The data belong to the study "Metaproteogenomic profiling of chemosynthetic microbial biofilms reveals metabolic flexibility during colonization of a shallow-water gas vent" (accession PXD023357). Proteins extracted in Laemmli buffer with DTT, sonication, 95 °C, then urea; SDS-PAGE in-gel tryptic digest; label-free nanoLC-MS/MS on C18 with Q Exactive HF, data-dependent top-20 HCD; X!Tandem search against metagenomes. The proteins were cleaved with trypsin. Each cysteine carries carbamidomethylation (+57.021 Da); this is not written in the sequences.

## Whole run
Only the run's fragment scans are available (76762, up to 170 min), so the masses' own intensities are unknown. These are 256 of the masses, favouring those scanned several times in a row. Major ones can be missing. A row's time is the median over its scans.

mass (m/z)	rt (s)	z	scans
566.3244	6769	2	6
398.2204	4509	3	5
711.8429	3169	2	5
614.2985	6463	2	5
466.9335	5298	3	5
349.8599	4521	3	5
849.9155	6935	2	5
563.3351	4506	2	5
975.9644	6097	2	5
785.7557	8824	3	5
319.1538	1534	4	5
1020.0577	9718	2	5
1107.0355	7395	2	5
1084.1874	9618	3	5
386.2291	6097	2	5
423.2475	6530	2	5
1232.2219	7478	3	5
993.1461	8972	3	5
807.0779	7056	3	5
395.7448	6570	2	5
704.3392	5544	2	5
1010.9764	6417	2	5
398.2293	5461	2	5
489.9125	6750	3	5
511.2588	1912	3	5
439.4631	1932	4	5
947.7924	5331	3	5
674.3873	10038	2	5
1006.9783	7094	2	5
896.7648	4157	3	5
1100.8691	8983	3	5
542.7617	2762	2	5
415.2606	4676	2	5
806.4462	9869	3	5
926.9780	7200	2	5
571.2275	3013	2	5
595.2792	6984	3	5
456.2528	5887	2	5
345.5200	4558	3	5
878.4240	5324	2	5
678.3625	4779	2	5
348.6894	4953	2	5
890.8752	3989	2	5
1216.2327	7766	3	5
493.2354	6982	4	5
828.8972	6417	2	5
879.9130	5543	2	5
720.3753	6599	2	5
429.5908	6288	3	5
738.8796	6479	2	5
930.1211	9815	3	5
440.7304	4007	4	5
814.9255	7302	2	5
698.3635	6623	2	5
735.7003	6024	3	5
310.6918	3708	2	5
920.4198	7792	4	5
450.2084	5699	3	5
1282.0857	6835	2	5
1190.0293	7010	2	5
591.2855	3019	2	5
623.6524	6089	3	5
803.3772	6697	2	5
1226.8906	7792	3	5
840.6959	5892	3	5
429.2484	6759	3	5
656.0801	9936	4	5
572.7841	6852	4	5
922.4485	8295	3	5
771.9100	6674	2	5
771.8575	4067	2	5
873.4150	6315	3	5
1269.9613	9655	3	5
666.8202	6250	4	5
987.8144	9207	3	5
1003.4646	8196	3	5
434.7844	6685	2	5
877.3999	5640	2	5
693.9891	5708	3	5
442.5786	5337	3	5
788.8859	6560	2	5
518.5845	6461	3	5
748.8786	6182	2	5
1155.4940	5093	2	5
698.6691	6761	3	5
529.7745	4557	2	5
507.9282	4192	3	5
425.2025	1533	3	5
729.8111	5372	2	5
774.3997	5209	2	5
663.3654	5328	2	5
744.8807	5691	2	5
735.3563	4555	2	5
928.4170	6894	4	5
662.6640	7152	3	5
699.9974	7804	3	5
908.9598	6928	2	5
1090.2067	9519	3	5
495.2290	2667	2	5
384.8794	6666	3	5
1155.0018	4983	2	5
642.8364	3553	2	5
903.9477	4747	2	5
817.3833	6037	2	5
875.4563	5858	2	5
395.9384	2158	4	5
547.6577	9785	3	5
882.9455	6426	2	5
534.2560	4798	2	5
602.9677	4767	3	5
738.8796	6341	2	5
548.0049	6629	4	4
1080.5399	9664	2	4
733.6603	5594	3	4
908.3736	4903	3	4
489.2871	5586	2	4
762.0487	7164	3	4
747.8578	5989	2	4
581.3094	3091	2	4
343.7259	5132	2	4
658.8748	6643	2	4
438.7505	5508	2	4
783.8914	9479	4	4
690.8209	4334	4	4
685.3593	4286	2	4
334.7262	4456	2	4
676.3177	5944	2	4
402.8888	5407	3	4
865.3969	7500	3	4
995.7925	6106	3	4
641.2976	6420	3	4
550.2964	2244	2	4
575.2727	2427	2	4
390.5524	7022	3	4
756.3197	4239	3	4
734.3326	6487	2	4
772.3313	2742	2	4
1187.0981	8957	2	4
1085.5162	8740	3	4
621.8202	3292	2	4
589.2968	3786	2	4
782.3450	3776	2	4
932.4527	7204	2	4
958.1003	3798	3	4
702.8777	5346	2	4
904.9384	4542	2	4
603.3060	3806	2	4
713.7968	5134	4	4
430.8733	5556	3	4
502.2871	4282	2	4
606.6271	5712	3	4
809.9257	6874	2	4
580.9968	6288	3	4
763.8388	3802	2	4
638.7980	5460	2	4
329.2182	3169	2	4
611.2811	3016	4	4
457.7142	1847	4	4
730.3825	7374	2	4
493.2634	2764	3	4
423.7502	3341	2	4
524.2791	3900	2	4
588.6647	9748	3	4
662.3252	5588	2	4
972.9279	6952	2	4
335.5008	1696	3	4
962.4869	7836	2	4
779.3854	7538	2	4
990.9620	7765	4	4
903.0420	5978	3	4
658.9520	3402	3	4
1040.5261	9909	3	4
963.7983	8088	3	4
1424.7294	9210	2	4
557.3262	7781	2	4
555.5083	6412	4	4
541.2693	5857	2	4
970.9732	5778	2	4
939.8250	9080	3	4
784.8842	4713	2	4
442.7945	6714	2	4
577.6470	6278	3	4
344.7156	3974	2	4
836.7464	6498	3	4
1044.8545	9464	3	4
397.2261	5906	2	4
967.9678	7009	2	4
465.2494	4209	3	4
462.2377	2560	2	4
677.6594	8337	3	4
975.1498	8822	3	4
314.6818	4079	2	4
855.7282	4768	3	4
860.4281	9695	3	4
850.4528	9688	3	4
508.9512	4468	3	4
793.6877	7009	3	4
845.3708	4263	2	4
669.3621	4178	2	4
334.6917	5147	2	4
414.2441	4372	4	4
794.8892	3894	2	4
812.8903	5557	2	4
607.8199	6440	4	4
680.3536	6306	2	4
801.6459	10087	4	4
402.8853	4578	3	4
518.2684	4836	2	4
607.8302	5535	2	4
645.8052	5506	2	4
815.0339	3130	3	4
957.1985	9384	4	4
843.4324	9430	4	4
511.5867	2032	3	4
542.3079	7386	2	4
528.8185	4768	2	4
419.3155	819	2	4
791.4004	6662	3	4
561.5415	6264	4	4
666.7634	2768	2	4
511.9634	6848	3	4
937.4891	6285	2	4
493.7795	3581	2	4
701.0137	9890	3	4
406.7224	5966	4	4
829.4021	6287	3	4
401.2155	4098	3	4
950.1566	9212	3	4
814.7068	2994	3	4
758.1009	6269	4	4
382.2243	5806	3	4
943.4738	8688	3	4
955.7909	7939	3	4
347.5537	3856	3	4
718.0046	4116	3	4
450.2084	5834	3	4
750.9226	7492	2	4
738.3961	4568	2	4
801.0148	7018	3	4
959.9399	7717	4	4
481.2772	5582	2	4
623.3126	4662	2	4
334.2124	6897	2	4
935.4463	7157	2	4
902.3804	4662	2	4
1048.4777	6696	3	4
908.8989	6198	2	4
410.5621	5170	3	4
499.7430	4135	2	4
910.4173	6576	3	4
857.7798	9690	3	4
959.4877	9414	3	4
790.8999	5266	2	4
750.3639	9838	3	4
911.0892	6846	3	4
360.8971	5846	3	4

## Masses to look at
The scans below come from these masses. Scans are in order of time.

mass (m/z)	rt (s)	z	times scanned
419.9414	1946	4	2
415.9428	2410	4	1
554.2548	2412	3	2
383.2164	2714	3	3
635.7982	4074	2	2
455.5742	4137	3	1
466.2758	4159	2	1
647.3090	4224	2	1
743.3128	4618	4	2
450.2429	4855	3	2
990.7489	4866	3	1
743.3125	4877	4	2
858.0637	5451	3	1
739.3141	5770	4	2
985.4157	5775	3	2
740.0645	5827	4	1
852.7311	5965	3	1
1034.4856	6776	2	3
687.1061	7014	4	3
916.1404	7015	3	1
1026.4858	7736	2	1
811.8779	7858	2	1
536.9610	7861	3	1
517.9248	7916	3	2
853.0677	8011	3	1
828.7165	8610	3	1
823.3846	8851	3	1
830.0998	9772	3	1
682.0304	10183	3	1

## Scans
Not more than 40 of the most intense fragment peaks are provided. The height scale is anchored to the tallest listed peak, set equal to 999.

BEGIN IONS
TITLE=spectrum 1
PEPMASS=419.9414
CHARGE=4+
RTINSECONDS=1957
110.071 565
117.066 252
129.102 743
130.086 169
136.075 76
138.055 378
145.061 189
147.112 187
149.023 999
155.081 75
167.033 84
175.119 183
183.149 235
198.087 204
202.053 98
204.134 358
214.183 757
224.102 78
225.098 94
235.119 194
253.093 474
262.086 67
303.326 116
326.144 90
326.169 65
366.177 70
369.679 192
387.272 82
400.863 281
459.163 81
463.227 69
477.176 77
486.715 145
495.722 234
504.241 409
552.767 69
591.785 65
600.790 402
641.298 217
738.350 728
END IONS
What it could be:
1) GSAM(+15.99)NPIDHPHGGGEGK - high, 99%
Peak identities: imm. H at 110.071, a2 at 117.066, y1-H2O at 129.102, y1-NH3 at 130.086, b2 at 145.061, y1 at 147.112, b3-H2O at 198.087, y2 at 204.134, internal DH-CO at 225.098, internal HP at 235.119, internal DH at 253.093, internal M(+15.99)N at 262.086, internal PID at 326.169, internal IDH at 366.177, y8^2 at 369.679, y12^3 at 400.863, b5-H2O at 459.163, internal PIDH at 463.227, b5 at 477.176, y10-H2O^2 at 486.715, y10^2 at 495.722, y6 at 504.241, y12-H2O^2 at 591.785, y12^2 at 600.790, y7 at 641.298, y8 at 738.350

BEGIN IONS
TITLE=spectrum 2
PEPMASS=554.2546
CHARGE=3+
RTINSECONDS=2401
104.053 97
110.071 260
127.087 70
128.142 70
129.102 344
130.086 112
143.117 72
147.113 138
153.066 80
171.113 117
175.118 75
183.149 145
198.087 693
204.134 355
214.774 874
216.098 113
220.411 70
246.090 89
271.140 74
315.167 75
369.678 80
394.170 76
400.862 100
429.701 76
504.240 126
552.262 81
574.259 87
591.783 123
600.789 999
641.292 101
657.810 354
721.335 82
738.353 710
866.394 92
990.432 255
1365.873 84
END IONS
Against scan 1, this peptide measures about 15.99 Da lighter. Shared peaks include that scan's y1, y2, y6, y7, y8, y8^2 and y12^2.
What it could be:
1) GSAMNPIDHPHGGGEGK - high, 99%
Peak identities: imm. M at 104.053, imm. H at 110.071, y1-H2O at 129.102, y1-NH3 at 130.086, y1 at 147.113, b3-H2O at 198.087, y2 at 204.134, b3 at 216.098, internal MN at 246.090, y3-H2O at 315.167, y8^2 at 369.678, y6 at 504.240, y11^2 at 552.262, y12-H2O^2 at 591.783, y12^2 at 600.789, y7 at 641.292, y13^2 at 657.810, y8 at 738.353, y10 at 990.432

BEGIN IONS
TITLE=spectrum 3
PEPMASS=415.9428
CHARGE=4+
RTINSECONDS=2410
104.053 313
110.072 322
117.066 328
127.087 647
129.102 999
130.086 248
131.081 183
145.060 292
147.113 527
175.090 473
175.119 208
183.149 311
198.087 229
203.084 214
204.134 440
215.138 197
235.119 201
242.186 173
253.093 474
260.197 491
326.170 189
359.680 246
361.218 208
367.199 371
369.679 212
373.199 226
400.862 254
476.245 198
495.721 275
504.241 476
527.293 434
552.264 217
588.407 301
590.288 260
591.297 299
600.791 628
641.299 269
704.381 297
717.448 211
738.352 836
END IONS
The same neutral mass as scan 2, at another charge and at about the same time. Shared peaks include scan 2's y1, y2, y6, y7, y8, y8^2, y11^2 and y12^2.
What it could be:
1) GSAMNPIDHPHGGGEGK - high, 99%
Peak identities: imm. M at 104.053, imm. H at 110.072, a2 at 117.066, y1-H2O at 129.102, y1-NH3 at 130.086, b2 at 145.060, y1 at 147.113, internal AM-CO at 175.090, b3-H2O at 198.087, internal AM at 203.084, y2 at 204.134, internal HP at 235.119, internal DH at 253.093, internal PID at 326.170, y8^2 at 369.679, y12^3 at 400.862, y10^2 at 495.721, y6 at 504.241, y11^2 at 552.264, y12^2 at 600.791, y7 at 641.299, y8 at 738.352

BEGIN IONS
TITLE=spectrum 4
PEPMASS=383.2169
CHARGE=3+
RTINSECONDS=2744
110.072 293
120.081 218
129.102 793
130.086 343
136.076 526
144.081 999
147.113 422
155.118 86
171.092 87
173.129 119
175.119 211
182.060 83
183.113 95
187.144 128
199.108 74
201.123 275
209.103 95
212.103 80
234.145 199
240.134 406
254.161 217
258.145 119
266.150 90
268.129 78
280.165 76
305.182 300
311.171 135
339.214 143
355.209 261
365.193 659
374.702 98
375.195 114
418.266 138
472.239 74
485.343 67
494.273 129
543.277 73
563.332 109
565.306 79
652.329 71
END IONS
What it could be: no peptide assigned

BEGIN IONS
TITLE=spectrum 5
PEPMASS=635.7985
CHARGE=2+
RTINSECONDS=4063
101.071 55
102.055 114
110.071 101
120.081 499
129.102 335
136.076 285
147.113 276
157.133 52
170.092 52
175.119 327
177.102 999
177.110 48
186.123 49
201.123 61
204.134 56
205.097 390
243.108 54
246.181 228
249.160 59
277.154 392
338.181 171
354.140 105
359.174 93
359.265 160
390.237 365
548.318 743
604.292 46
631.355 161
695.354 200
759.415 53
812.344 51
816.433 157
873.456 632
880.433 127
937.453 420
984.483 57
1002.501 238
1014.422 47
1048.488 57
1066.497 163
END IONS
What it could be:
1) GFEGGQM(+15.99)PLYR - fairly high, 90%
2) GFEGGQM(+15.99)PIYR - very low, 10%
Peak identities, assuming the first: imm. Q at 101.071, imm. E at 102.055, imm. F at 120.081, imm. Y at 136.076, y1 at 175.119, a2 at 177.102, b2 at 205.097, internal GGQ at 243.108, internal LY-CO at 249.160, internal LY at 277.154, y2 at 338.181, y4 at 548.318, y5-CH4SO at 631.355, y5 at 695.354, y6-CH4SO at 759.415, y7-CH4SO at 816.433, y8-CH4SO at 873.456, y7 at 880.433, y8 at 937.453, y9-CH4SO at 1002.501, y9-H2O at 1048.488, y9 at 1066.497

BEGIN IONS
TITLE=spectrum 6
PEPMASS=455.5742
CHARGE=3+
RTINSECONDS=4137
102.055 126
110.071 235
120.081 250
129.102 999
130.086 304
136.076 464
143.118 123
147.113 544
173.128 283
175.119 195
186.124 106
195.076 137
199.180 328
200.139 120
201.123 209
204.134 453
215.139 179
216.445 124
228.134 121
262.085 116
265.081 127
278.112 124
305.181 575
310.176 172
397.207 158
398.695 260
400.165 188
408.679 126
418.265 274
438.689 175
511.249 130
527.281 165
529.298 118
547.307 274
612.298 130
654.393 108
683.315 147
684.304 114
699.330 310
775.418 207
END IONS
What it could be:
1) M(+15.99)NSLKDIEITGK - high, 99%
Peak identities: imm. E at 102.055, y1-H2O at 129.102, y1-NH3 at 130.086, y1 at 147.113, y2-H2O at 186.124, y4-NH3^2 at 201.123, y2 at 204.134, b2 at 262.085, y3 at 305.181, y4 at 418.265, y5-H2O at 529.298, y5 at 547.307, y7 at 775.418

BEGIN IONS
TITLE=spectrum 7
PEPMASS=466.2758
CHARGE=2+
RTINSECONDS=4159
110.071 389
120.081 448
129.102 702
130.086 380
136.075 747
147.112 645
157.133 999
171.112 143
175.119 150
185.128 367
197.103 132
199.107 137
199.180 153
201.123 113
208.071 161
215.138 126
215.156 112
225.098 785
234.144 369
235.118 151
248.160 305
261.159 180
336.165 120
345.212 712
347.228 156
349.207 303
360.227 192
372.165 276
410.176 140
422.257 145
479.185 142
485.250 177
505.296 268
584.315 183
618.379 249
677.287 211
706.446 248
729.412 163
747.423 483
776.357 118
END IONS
What it could be:
1) SHFLVISK at M+1 - high, 99%
Peak identities: imm. H at 110.071, imm. F at 120.081, y1-H2O at 129.102, y1-NH3 at 130.086, y1 at 147.112, a2 at 197.103, internal IS at 201.123, y4-NH3^2 at 215.138, b2 at 225.098, y2 at 234.144, internal FL at 261.159, y6-NH3^2 at 345.212, y3 at 347.228, b6^2 at 349.207, internal FLV at 360.227, b3 at 372.165, y7^2 at 422.257, b4 at 485.250, b5 at 584.315, y6 at 706.446

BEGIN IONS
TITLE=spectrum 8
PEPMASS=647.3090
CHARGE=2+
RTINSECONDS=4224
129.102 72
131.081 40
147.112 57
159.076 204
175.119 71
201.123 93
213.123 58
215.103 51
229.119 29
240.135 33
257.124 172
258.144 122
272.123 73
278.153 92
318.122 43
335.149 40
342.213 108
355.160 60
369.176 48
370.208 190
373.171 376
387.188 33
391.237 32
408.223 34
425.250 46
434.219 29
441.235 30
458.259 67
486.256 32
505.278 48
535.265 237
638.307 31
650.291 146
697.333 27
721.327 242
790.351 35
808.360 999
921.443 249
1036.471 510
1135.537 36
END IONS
What it could be:
1) TGVDISADTVCR - high, 99%
Peak identities: a2 at 131.081, b2 at 159.076, y1 at 175.119, internal IS at 201.123, internal VD at 215.103, internal DI at 229.119, b3-H2O at 240.135, b3 at 258.144, internal GVD at 272.123, y2-NH3 at 318.122, y2 at 335.149, b4-H2O at 355.160, b4 at 373.171, internal DISA at 387.188, y3 at 434.219, a5 at 458.259, b5 at 486.256, y4 at 535.265, prec-H2O^2 at 638.307, y5 at 650.291, y6 at 721.327, y7-H2O at 790.351, y7 at 808.360, y8 at 921.443, y9 at 1036.471, y10 at 1135.537

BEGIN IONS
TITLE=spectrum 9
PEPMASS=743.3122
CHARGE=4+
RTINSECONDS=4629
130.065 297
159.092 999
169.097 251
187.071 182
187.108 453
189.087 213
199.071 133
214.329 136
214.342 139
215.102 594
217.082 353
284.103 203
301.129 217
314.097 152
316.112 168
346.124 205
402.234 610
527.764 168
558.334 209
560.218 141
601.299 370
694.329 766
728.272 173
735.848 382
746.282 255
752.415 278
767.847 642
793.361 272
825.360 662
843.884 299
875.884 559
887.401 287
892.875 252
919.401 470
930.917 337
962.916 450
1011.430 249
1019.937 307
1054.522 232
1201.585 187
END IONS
What it could be: none found

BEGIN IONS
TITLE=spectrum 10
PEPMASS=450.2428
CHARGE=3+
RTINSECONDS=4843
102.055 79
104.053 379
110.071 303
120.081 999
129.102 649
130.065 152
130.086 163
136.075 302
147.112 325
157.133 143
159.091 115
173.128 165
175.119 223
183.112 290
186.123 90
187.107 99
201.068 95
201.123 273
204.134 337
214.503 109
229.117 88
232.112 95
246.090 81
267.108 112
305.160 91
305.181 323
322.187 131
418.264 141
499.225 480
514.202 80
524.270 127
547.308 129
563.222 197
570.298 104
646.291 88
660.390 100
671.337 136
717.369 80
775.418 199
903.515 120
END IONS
Compared with scan 6, this peptide measures about 15.99 Da lighter. The peaks in common include that scan's y1, y2, y3, y4, y5 and y7. Moved by the same mass: scan 6's b2 to 246.090.
What it could be:
1) MNSLKDIEITGK - high, 99%
Peak identities: imm. E at 102.055, imm. M at 104.053, y1-H2O at 129.102, y1-NH3 at 130.086, y1 at 147.112, y2-H2O at 186.123, y2-NH3 at 187.107, y4-NH3^2 at 201.123, y2 at 204.134, b2 at 246.090, y3 at 305.181, y6-NH3^2 at 322.187, y4 at 418.264, y5 at 547.308, y6 at 660.390, y7 at 775.418, y8 at 903.515

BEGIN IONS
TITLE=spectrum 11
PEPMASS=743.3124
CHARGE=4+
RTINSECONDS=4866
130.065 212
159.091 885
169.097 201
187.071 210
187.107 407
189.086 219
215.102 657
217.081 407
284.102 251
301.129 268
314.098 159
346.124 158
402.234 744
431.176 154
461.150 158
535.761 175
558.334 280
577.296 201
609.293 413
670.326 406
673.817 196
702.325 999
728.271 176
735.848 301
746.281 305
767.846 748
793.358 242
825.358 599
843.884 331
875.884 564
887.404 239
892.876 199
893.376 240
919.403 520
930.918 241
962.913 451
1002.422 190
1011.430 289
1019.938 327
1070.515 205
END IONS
What it could be: not identified

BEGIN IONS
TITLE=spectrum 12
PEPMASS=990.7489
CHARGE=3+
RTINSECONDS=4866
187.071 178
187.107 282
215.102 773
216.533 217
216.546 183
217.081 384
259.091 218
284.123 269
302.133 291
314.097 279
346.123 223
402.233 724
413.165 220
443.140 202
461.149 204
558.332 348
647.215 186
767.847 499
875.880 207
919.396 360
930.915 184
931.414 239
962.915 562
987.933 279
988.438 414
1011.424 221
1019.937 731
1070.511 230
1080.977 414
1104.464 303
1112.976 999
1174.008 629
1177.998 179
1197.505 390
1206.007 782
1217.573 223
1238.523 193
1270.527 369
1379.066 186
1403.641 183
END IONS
What it could be: no confident match

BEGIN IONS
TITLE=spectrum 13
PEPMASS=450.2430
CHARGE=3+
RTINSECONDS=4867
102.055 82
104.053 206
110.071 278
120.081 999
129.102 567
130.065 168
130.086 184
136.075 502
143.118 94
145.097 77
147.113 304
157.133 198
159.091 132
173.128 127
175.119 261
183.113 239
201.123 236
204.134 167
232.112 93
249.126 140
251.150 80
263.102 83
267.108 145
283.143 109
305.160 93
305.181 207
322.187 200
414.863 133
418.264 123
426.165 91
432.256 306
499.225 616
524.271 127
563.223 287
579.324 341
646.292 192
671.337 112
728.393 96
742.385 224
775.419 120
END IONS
The same precursor as scan 10 and at about the same time. The peaks in common include scan 10's y1, y2, y3, y4 and y7.
What it could be:
1) MNSLKDIEITGK - fairly high, 90%
Peak identities: imm. E at 102.055, imm. M at 104.053, y1-H2O at 129.102, y1-NH3 at 130.086, y1 at 147.113, y4-NH3^2 at 201.123, y2 at 204.134, y3 at 305.181, y6-NH3^2 at 322.187, y4 at 418.264, y7 at 775.419

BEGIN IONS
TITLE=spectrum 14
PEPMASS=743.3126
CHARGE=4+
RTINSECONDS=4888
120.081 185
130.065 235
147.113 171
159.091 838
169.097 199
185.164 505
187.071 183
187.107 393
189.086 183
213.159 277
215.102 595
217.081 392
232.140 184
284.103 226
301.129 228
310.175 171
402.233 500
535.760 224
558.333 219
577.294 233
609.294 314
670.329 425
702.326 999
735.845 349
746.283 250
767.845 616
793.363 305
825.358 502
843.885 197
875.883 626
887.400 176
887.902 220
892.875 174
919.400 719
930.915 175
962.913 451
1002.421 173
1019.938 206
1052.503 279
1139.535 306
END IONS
What it could be: no peptide assigned

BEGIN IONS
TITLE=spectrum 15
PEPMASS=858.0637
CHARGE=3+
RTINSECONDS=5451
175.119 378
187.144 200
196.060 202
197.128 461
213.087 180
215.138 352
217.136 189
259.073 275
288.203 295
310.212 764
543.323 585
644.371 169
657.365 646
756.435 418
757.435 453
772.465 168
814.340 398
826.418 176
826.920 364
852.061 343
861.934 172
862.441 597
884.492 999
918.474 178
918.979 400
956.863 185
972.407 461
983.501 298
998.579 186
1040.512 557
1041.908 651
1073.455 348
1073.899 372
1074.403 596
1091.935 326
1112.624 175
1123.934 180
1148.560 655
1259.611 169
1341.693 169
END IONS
What it could be:
1) EM(+15.99)SEDELASYK(+14.02)DNEEKINELR - low, 50%
2) EM(+15.99)SEDELASYKD(+14.02)NEEKINELR - very low, 20%
3) EM(+15.99)SEDELASYKDNE(+14.02)EKINELR - very low, 10%
4) EM(+15.99)SEDELASYKDNEE(+14.02)KINELR - very low, 10%
Peak identities, assuming the first: y1 at 175.119, b2-CH4SO at 213.087, b2-H2O at 259.073, y2 at 288.203, y5 at 644.371, y6 at 772.465, y13^2 at 826.418, prec-H2O^3 at 852.061, y14^2 at 861.934, y7-NH3 at 884.492, y15^2 at 918.474, y17^2 at 1040.512, y19^2 at 1148.560, y10 at 1259.611

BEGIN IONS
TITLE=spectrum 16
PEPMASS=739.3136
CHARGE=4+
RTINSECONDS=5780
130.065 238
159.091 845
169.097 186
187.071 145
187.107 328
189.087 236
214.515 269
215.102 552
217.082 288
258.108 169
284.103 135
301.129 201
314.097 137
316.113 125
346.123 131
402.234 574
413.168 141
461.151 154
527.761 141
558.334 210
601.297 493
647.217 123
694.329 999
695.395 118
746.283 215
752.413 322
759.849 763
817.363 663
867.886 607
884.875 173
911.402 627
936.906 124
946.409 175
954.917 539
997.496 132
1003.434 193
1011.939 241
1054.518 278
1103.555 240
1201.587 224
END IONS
What it could be: none found

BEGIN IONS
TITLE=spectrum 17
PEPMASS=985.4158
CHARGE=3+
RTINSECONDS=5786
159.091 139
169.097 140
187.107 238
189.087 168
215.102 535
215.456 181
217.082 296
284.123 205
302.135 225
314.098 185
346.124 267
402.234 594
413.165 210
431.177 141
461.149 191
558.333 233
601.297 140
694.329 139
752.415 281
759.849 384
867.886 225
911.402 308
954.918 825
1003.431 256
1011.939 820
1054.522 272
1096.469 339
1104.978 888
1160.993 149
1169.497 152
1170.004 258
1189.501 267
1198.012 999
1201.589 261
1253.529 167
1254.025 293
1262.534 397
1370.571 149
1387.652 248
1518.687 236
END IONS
What it could be: none found

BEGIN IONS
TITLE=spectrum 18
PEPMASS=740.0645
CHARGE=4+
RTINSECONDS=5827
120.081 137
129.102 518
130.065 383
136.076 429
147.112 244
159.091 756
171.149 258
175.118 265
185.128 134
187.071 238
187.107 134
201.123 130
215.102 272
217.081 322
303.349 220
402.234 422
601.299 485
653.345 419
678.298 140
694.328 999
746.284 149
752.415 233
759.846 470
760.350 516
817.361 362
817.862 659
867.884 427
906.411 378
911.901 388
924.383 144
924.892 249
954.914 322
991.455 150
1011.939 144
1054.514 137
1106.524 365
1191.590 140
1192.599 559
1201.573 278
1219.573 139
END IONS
What it could be:
1) VDSDEGEW(+15.99)NSSTDMGEFGNMGHRPGTK at M+1 - fairly high, 90%
Peak identities: imm. F at 120.081, y1-H2O at 129.102, y1 at 147.112, imm. W at 159.091, internal EG at 187.071, a2 at 187.107, b2 at 215.102, internal TD at 217.081, y4 at 402.234, y11^2 at 601.299, y13^2 at 694.328, y7 at 752.415, y14^2 at 759.846, y14^2 isotope at 760.350, y15^2 at 817.361, y15^2 isotope at 817.862, y16^2 at 867.884, y18^2 at 954.914, y19^2 at 1011.939, y10 at 1054.514, y11 at 1201.573

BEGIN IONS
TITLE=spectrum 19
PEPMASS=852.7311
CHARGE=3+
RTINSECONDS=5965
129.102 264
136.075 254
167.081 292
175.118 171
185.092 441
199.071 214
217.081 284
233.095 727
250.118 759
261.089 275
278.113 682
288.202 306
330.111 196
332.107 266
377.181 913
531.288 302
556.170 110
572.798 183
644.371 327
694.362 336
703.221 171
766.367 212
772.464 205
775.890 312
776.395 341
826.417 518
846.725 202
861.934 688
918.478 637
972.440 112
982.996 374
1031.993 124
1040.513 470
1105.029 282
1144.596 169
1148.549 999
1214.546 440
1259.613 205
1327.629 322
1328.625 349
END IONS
What it could be: none found

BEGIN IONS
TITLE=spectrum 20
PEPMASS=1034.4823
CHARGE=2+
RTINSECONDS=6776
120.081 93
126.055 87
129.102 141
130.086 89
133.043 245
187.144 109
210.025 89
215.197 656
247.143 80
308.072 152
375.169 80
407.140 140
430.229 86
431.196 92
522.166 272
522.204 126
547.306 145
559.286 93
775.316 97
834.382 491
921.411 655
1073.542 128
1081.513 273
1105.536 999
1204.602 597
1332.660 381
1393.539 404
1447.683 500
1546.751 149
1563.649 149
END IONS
What it could be:
1) TLCM(+15.99)VDGAVALSGDDTN(+0.98)LAK - medium, 80%
Peak identities: y1-H2O at 129.102, y1-NH3 at 130.086, imm. C(cam) at 133.043, a2 at 187.144, internal CM(+15.99) at 308.072, b3 at 375.169, internal CM(+15.99)V at 407.140, internal CM(+15.99)VD at 522.166, b4 at 522.204, y5 at 547.306, b7-H2O at 775.316, y8 at 834.382, y9 at 921.411, y11 at 1105.536, y12 at 1204.602, y14 at 1332.660, y15 at 1447.683, y16 at 1546.751

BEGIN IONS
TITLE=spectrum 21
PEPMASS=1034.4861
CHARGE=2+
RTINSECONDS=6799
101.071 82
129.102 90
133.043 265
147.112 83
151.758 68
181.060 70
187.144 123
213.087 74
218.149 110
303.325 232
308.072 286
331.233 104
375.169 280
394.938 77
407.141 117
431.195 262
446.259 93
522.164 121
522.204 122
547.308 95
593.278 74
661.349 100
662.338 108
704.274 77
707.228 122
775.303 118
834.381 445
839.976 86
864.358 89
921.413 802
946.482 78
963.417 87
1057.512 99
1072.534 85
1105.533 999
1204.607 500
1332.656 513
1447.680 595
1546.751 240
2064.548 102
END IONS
What it could be:
1) TLCM(+15.99)VDGAVALSGDDTN(+0.98)LAK - high, 99%
Peak identities: y1-H2O at 129.102, imm. C(cam) at 133.043, y1 at 147.112, a2 at 187.144, y2 at 218.149, internal CM(+15.99) at 308.072, y3 at 331.233, b3 at 375.169, internal CM(+15.99)V at 407.141, y4 at 446.259, internal CM(+15.99)VD at 522.164, b4 at 522.204, y5 at 547.308, y6 at 662.338, b7-H2O at 775.303, y8 at 834.381, b8 at 864.358, y9 at 921.413, b9 at 963.417, y11 at 1105.533, y12 at 1204.607, y14 at 1332.656, y15 at 1447.680, y16 at 1546.751

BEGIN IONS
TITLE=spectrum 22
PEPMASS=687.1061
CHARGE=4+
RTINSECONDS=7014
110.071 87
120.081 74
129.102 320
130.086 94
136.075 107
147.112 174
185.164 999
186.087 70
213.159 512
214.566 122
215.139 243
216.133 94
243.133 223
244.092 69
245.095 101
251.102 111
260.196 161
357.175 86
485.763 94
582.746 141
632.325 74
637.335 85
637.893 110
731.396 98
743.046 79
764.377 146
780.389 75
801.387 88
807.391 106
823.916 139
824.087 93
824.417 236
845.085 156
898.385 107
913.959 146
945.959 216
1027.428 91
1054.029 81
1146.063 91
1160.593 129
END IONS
What it could be:
1) LVIENSSKPMPFELGDEKVNEEIK - fairly high, 90%
Peak identities: imm. F at 120.081, y1-H2O at 129.102, y1-NH3 at 130.086, y1 at 147.112, a2 at 185.164, b2 at 213.159, internal IE-CO at 215.139, internal SK at 216.133, internal IE at 243.133, internal EN at 244.092, y2 at 260.196, internal IEN at 357.175, y8-H2O^2 at 485.763, y5 at 632.325, y11^2 at 637.335, y6 at 731.396, y20^3 at 764.377, y21^3 at 807.391, y14^2 at 823.916, y14^2 isotope at 824.417, y22^3 at 845.085, y20^2 at 1146.063

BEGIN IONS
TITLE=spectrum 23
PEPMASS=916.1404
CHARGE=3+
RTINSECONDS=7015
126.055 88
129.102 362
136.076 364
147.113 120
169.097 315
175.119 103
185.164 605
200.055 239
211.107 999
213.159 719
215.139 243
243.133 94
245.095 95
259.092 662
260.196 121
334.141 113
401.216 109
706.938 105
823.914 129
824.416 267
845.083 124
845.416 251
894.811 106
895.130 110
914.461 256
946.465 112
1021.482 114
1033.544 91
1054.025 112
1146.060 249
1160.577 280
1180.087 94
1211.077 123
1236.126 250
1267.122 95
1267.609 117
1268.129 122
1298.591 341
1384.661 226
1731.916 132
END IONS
What it could be:
1) LVIENSSKPMPFELGDEKVNEEIK at M+1 - fairly high, 90%
Peak identities: y1-H2O at 129.102, y1 at 147.113, a2 at 185.164, b2 at 213.159, y2 at 260.196, y14^2 at 823.914, y14^2 isotope at 824.416, y22^3 at 845.083, y22^3 isotope at 845.416, y20^2 at 1146.060, y10 at 1160.577, y22^2 at 1267.122

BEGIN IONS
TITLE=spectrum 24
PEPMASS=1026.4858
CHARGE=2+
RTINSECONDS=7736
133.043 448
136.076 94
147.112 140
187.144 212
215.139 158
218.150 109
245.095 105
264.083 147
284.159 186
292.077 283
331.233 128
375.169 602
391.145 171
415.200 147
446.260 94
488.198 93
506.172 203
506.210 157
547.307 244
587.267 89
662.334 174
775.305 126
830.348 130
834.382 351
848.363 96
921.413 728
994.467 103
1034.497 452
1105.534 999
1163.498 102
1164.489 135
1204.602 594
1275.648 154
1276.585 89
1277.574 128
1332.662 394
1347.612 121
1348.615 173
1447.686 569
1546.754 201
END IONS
Compared with scan 21, this peptide measures about 16.00 Da lighter. Recurring here: scan 21's y6, y8, y9, y11, y12, y14, y15 and y16. Shifted by that mass: that scan's b4 to 506.210, b8 to 848.363.
What it could be:
1) TLCMVDGAVALSGDDTN(+0.98)LAK - high, 99%
Peak identities: imm. C(cam) at 133.043, y1 at 147.112, a2 at 187.144, b2 at 215.139, y2 at 218.150, internal CM-CO at 264.083, internal CM at 292.077, y3 at 331.233, b3 at 375.169, internal CMV at 391.145, y4 at 446.260, b4-H2O at 488.198, internal CMVD at 506.172, b4 at 506.210, y5 at 547.307, b5-H2O at 587.267, y6 at 662.334, b8-H2O at 830.348, y8 at 834.382, b8 at 848.363, y9 at 921.413, y10 at 1034.497, y11 at 1105.534, y12 at 1204.602, y13 at 1275.648, y14 at 1332.662, y15 at 1447.686, y16 at 1546.754

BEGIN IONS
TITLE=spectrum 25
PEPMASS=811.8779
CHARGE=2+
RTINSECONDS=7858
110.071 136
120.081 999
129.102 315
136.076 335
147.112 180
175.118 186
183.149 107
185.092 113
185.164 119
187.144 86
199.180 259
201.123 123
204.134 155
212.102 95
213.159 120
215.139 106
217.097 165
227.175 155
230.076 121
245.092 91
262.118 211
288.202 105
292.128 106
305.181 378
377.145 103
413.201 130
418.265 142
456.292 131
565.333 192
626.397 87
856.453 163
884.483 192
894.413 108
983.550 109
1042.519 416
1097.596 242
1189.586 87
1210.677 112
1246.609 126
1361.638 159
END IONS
What it could be:
1) FNDGFGEYQFITGK - high, 99%
Peak identities: imm. F at 120.081, y1-H2O at 129.102, imm. Y at 136.076, y1 at 147.112, internal IT-CO at 187.144, y2 at 204.134, internal IT at 215.139, internal ND at 230.076, b2-NH3 at 245.092, b2 at 262.118, internal YQ at 292.128, y3 at 305.181, b3 at 377.145, y4 at 418.265, y5 at 565.333, y7 at 856.453, y9 at 1042.519, y10 at 1189.586, y11 at 1246.609, y12 at 1361.638

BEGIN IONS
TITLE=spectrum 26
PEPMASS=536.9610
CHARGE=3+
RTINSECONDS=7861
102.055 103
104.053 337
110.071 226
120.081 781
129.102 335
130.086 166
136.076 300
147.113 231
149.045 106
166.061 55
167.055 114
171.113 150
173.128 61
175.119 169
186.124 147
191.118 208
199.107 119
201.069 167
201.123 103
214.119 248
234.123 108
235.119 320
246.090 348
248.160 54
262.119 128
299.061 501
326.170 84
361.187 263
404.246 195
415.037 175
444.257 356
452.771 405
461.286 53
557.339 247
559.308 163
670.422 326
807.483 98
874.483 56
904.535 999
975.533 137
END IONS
What it could be:
1) MNVNFVPHLIPATR - high, 99%
Peak identities: imm. M at 104.053, imm. H at 110.071, imm. F at 120.081, y1 at 175.119, y4-NH3^2 at 214.119, internal NF-CO at 234.123, internal PH at 235.119, b2 at 246.090, internal NF at 262.119, internal VNF at 361.187, y7^2 at 404.246, y4 at 444.257, y8^2 at 452.771, internal PHLI at 461.286, y5 at 557.339, y6 at 670.422, y7 at 807.483, y8 at 904.535

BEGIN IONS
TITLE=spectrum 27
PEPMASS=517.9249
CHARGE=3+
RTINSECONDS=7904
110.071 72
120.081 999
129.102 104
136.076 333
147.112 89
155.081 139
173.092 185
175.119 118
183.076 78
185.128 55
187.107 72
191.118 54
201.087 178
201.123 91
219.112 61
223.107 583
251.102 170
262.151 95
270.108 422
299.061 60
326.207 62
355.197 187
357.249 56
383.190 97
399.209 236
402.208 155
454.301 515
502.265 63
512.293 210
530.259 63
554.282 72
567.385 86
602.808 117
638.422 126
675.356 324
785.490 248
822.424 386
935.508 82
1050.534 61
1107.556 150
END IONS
What it could be:
1) EAFPGDIFYLHSR - high, 98%
Peak identities: imm. H at 110.071, imm. F at 120.081, imm. Y at 136.076, internal PG at 155.081, a2 at 173.092, y1 at 175.119, b2-H2O at 183.076, internal AF-CO at 191.118, b2 at 201.087, internal AF at 219.112, y2 at 262.151, internal PGD at 270.108, internal PGDI at 383.190, y3 at 399.209, y10^3 at 402.208, y4 at 512.293, internal PGDIF at 530.259, y9^2 at 554.282, y10^2 at 602.808, y5 at 675.356, y6 at 822.424, y7 at 935.508, y8 at 1050.534, y9 at 1107.556

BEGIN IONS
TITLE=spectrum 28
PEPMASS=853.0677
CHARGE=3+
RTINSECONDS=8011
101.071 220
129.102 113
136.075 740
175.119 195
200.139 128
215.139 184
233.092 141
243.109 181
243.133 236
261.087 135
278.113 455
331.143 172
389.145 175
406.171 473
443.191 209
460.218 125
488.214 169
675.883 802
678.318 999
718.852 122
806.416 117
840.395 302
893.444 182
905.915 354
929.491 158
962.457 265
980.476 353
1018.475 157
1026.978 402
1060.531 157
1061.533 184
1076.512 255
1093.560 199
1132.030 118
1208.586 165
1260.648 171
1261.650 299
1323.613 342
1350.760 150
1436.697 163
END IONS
What it could be:
1) YNQVEMLNQIDDLSSKPNYER at M+1 - fairly high, 90%
Peak identities: imm. Q at 101.071, imm. Y at 136.075, y1 at 175.119, internal NQ at 243.109, b2-NH3 at 261.087, b2 at 278.113, b3-NH3 at 389.145, b3 at 406.171, b4-NH3 at 488.214, y5 at 678.318, y12^2 at 718.852, y6 at 806.416, y7 at 893.444, y8-H2O at 962.457, y8 at 980.476, y9 at 1093.560, y10 at 1208.586, y11 at 1323.613, y12 at 1436.697

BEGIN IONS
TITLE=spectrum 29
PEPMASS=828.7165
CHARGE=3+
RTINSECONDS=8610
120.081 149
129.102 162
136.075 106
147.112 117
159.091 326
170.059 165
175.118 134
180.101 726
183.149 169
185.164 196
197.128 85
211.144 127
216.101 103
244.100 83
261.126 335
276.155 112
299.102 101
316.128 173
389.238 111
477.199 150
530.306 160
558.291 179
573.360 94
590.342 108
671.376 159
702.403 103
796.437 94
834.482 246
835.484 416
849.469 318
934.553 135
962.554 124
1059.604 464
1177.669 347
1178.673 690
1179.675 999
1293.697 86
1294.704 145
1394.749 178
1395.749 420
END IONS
What it could be: no reliable match

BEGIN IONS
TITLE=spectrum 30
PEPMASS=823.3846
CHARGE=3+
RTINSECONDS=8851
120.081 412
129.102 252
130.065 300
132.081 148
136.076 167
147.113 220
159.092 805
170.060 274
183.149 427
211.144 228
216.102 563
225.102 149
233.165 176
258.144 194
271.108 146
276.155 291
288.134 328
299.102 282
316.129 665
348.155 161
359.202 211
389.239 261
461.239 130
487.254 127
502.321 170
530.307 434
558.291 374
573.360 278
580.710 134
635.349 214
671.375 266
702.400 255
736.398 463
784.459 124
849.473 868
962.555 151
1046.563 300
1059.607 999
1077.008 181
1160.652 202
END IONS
What it could be: no peptide assigned

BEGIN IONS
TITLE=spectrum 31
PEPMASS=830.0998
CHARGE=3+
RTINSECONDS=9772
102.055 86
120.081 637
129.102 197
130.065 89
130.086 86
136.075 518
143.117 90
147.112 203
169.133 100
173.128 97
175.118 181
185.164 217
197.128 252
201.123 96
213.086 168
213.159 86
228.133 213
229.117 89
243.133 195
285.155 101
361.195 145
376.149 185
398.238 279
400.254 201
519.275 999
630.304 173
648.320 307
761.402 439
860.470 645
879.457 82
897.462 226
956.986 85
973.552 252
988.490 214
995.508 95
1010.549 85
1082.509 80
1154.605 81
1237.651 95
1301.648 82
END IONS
What it could be:
1) QNAIELLDLFDNEIVLEPSSTK - fairly high, 90%
Peak identities: imm. E at 102.055, imm. F at 120.081, y1-H2O at 129.102, y1-NH3 at 130.086, y1 at 147.112, internal IV-CO at 185.164, internal LD-CO at 201.123, internal IV at 213.159, internal LD at 229.117, internal IE at 243.133, y5 at 519.275, y6-H2O at 630.304, y6 at 648.320, y7 at 761.402, y8 at 860.470, b8-H2O at 879.457, b8 at 897.462, y9 at 973.552, b9 at 1010.549

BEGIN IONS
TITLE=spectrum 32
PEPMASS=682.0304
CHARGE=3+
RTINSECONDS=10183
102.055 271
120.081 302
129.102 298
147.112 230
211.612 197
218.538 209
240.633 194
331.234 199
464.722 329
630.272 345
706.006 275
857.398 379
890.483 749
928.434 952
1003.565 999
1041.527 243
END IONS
What it could be:
1) KDAN(+0.98)EALNAILDTITEALK - medium, 80%
Peak identities: imm. E at 102.055, y1-H2O at 129.102, y1 at 147.112, y3 at 331.234, b9^2 at 464.722, b6 at 630.272, b8 at 857.398, y8 at 890.483, b9 at 928.434, y9 at 1003.565, b10 at 1041.527

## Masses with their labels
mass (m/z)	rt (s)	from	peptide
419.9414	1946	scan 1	GSAM(+15.99)NPIDHPHGGGEGK
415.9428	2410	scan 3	GSAMNPIDHPHGGGEGK
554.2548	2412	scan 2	GSAMNPIDHPHGGGEGK
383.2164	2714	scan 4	unlabelled
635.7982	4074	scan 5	GFEGGQM(+15.99)PLYR
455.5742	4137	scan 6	M(+15.99)NSLKDIEITGK
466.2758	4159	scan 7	SHFLVISK at M+1
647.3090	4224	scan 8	TGVDISADTVCR
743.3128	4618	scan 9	unlabelled
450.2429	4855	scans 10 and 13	MNSLKDIEITGK
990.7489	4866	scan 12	unlabelled
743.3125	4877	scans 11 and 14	unlabelled
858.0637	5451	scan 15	EM(+15.99)SEDELASYK(+14.02)DNEEKINELR (site uncertain)
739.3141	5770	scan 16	unlabelled
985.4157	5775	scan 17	unlabelled
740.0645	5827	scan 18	VDSDEGEW(+15.99)NSSTDMGEFGNMGHRPGTK at M+1
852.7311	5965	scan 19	unlabelled
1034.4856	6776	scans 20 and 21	TLCM(+15.99)VDGAVALSGDDTN(+0.98)LAK
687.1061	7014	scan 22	LVIENSSKPMPFELGDEKVNEEIK
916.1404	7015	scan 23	LVIENSSKPMPFELGDEKVNEEIK at M+1
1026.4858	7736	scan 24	TLCMVDGAVALSGDDTN(+0.98)LAK
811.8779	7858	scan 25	FNDGFGEYQFITGK
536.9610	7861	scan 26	MNVNFVPHLIPATR
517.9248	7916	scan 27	EAFPGDIFYLHSR
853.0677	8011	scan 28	YNQVEMLNQIDDLSSKPNYER at M+1
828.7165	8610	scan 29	unlabelled
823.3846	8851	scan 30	unlabelled
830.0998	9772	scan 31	QNAIELLDLFDNEIVLEPSSTK
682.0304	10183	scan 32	KDAN(+0.98)EALNAILDTITEALK (uncertain)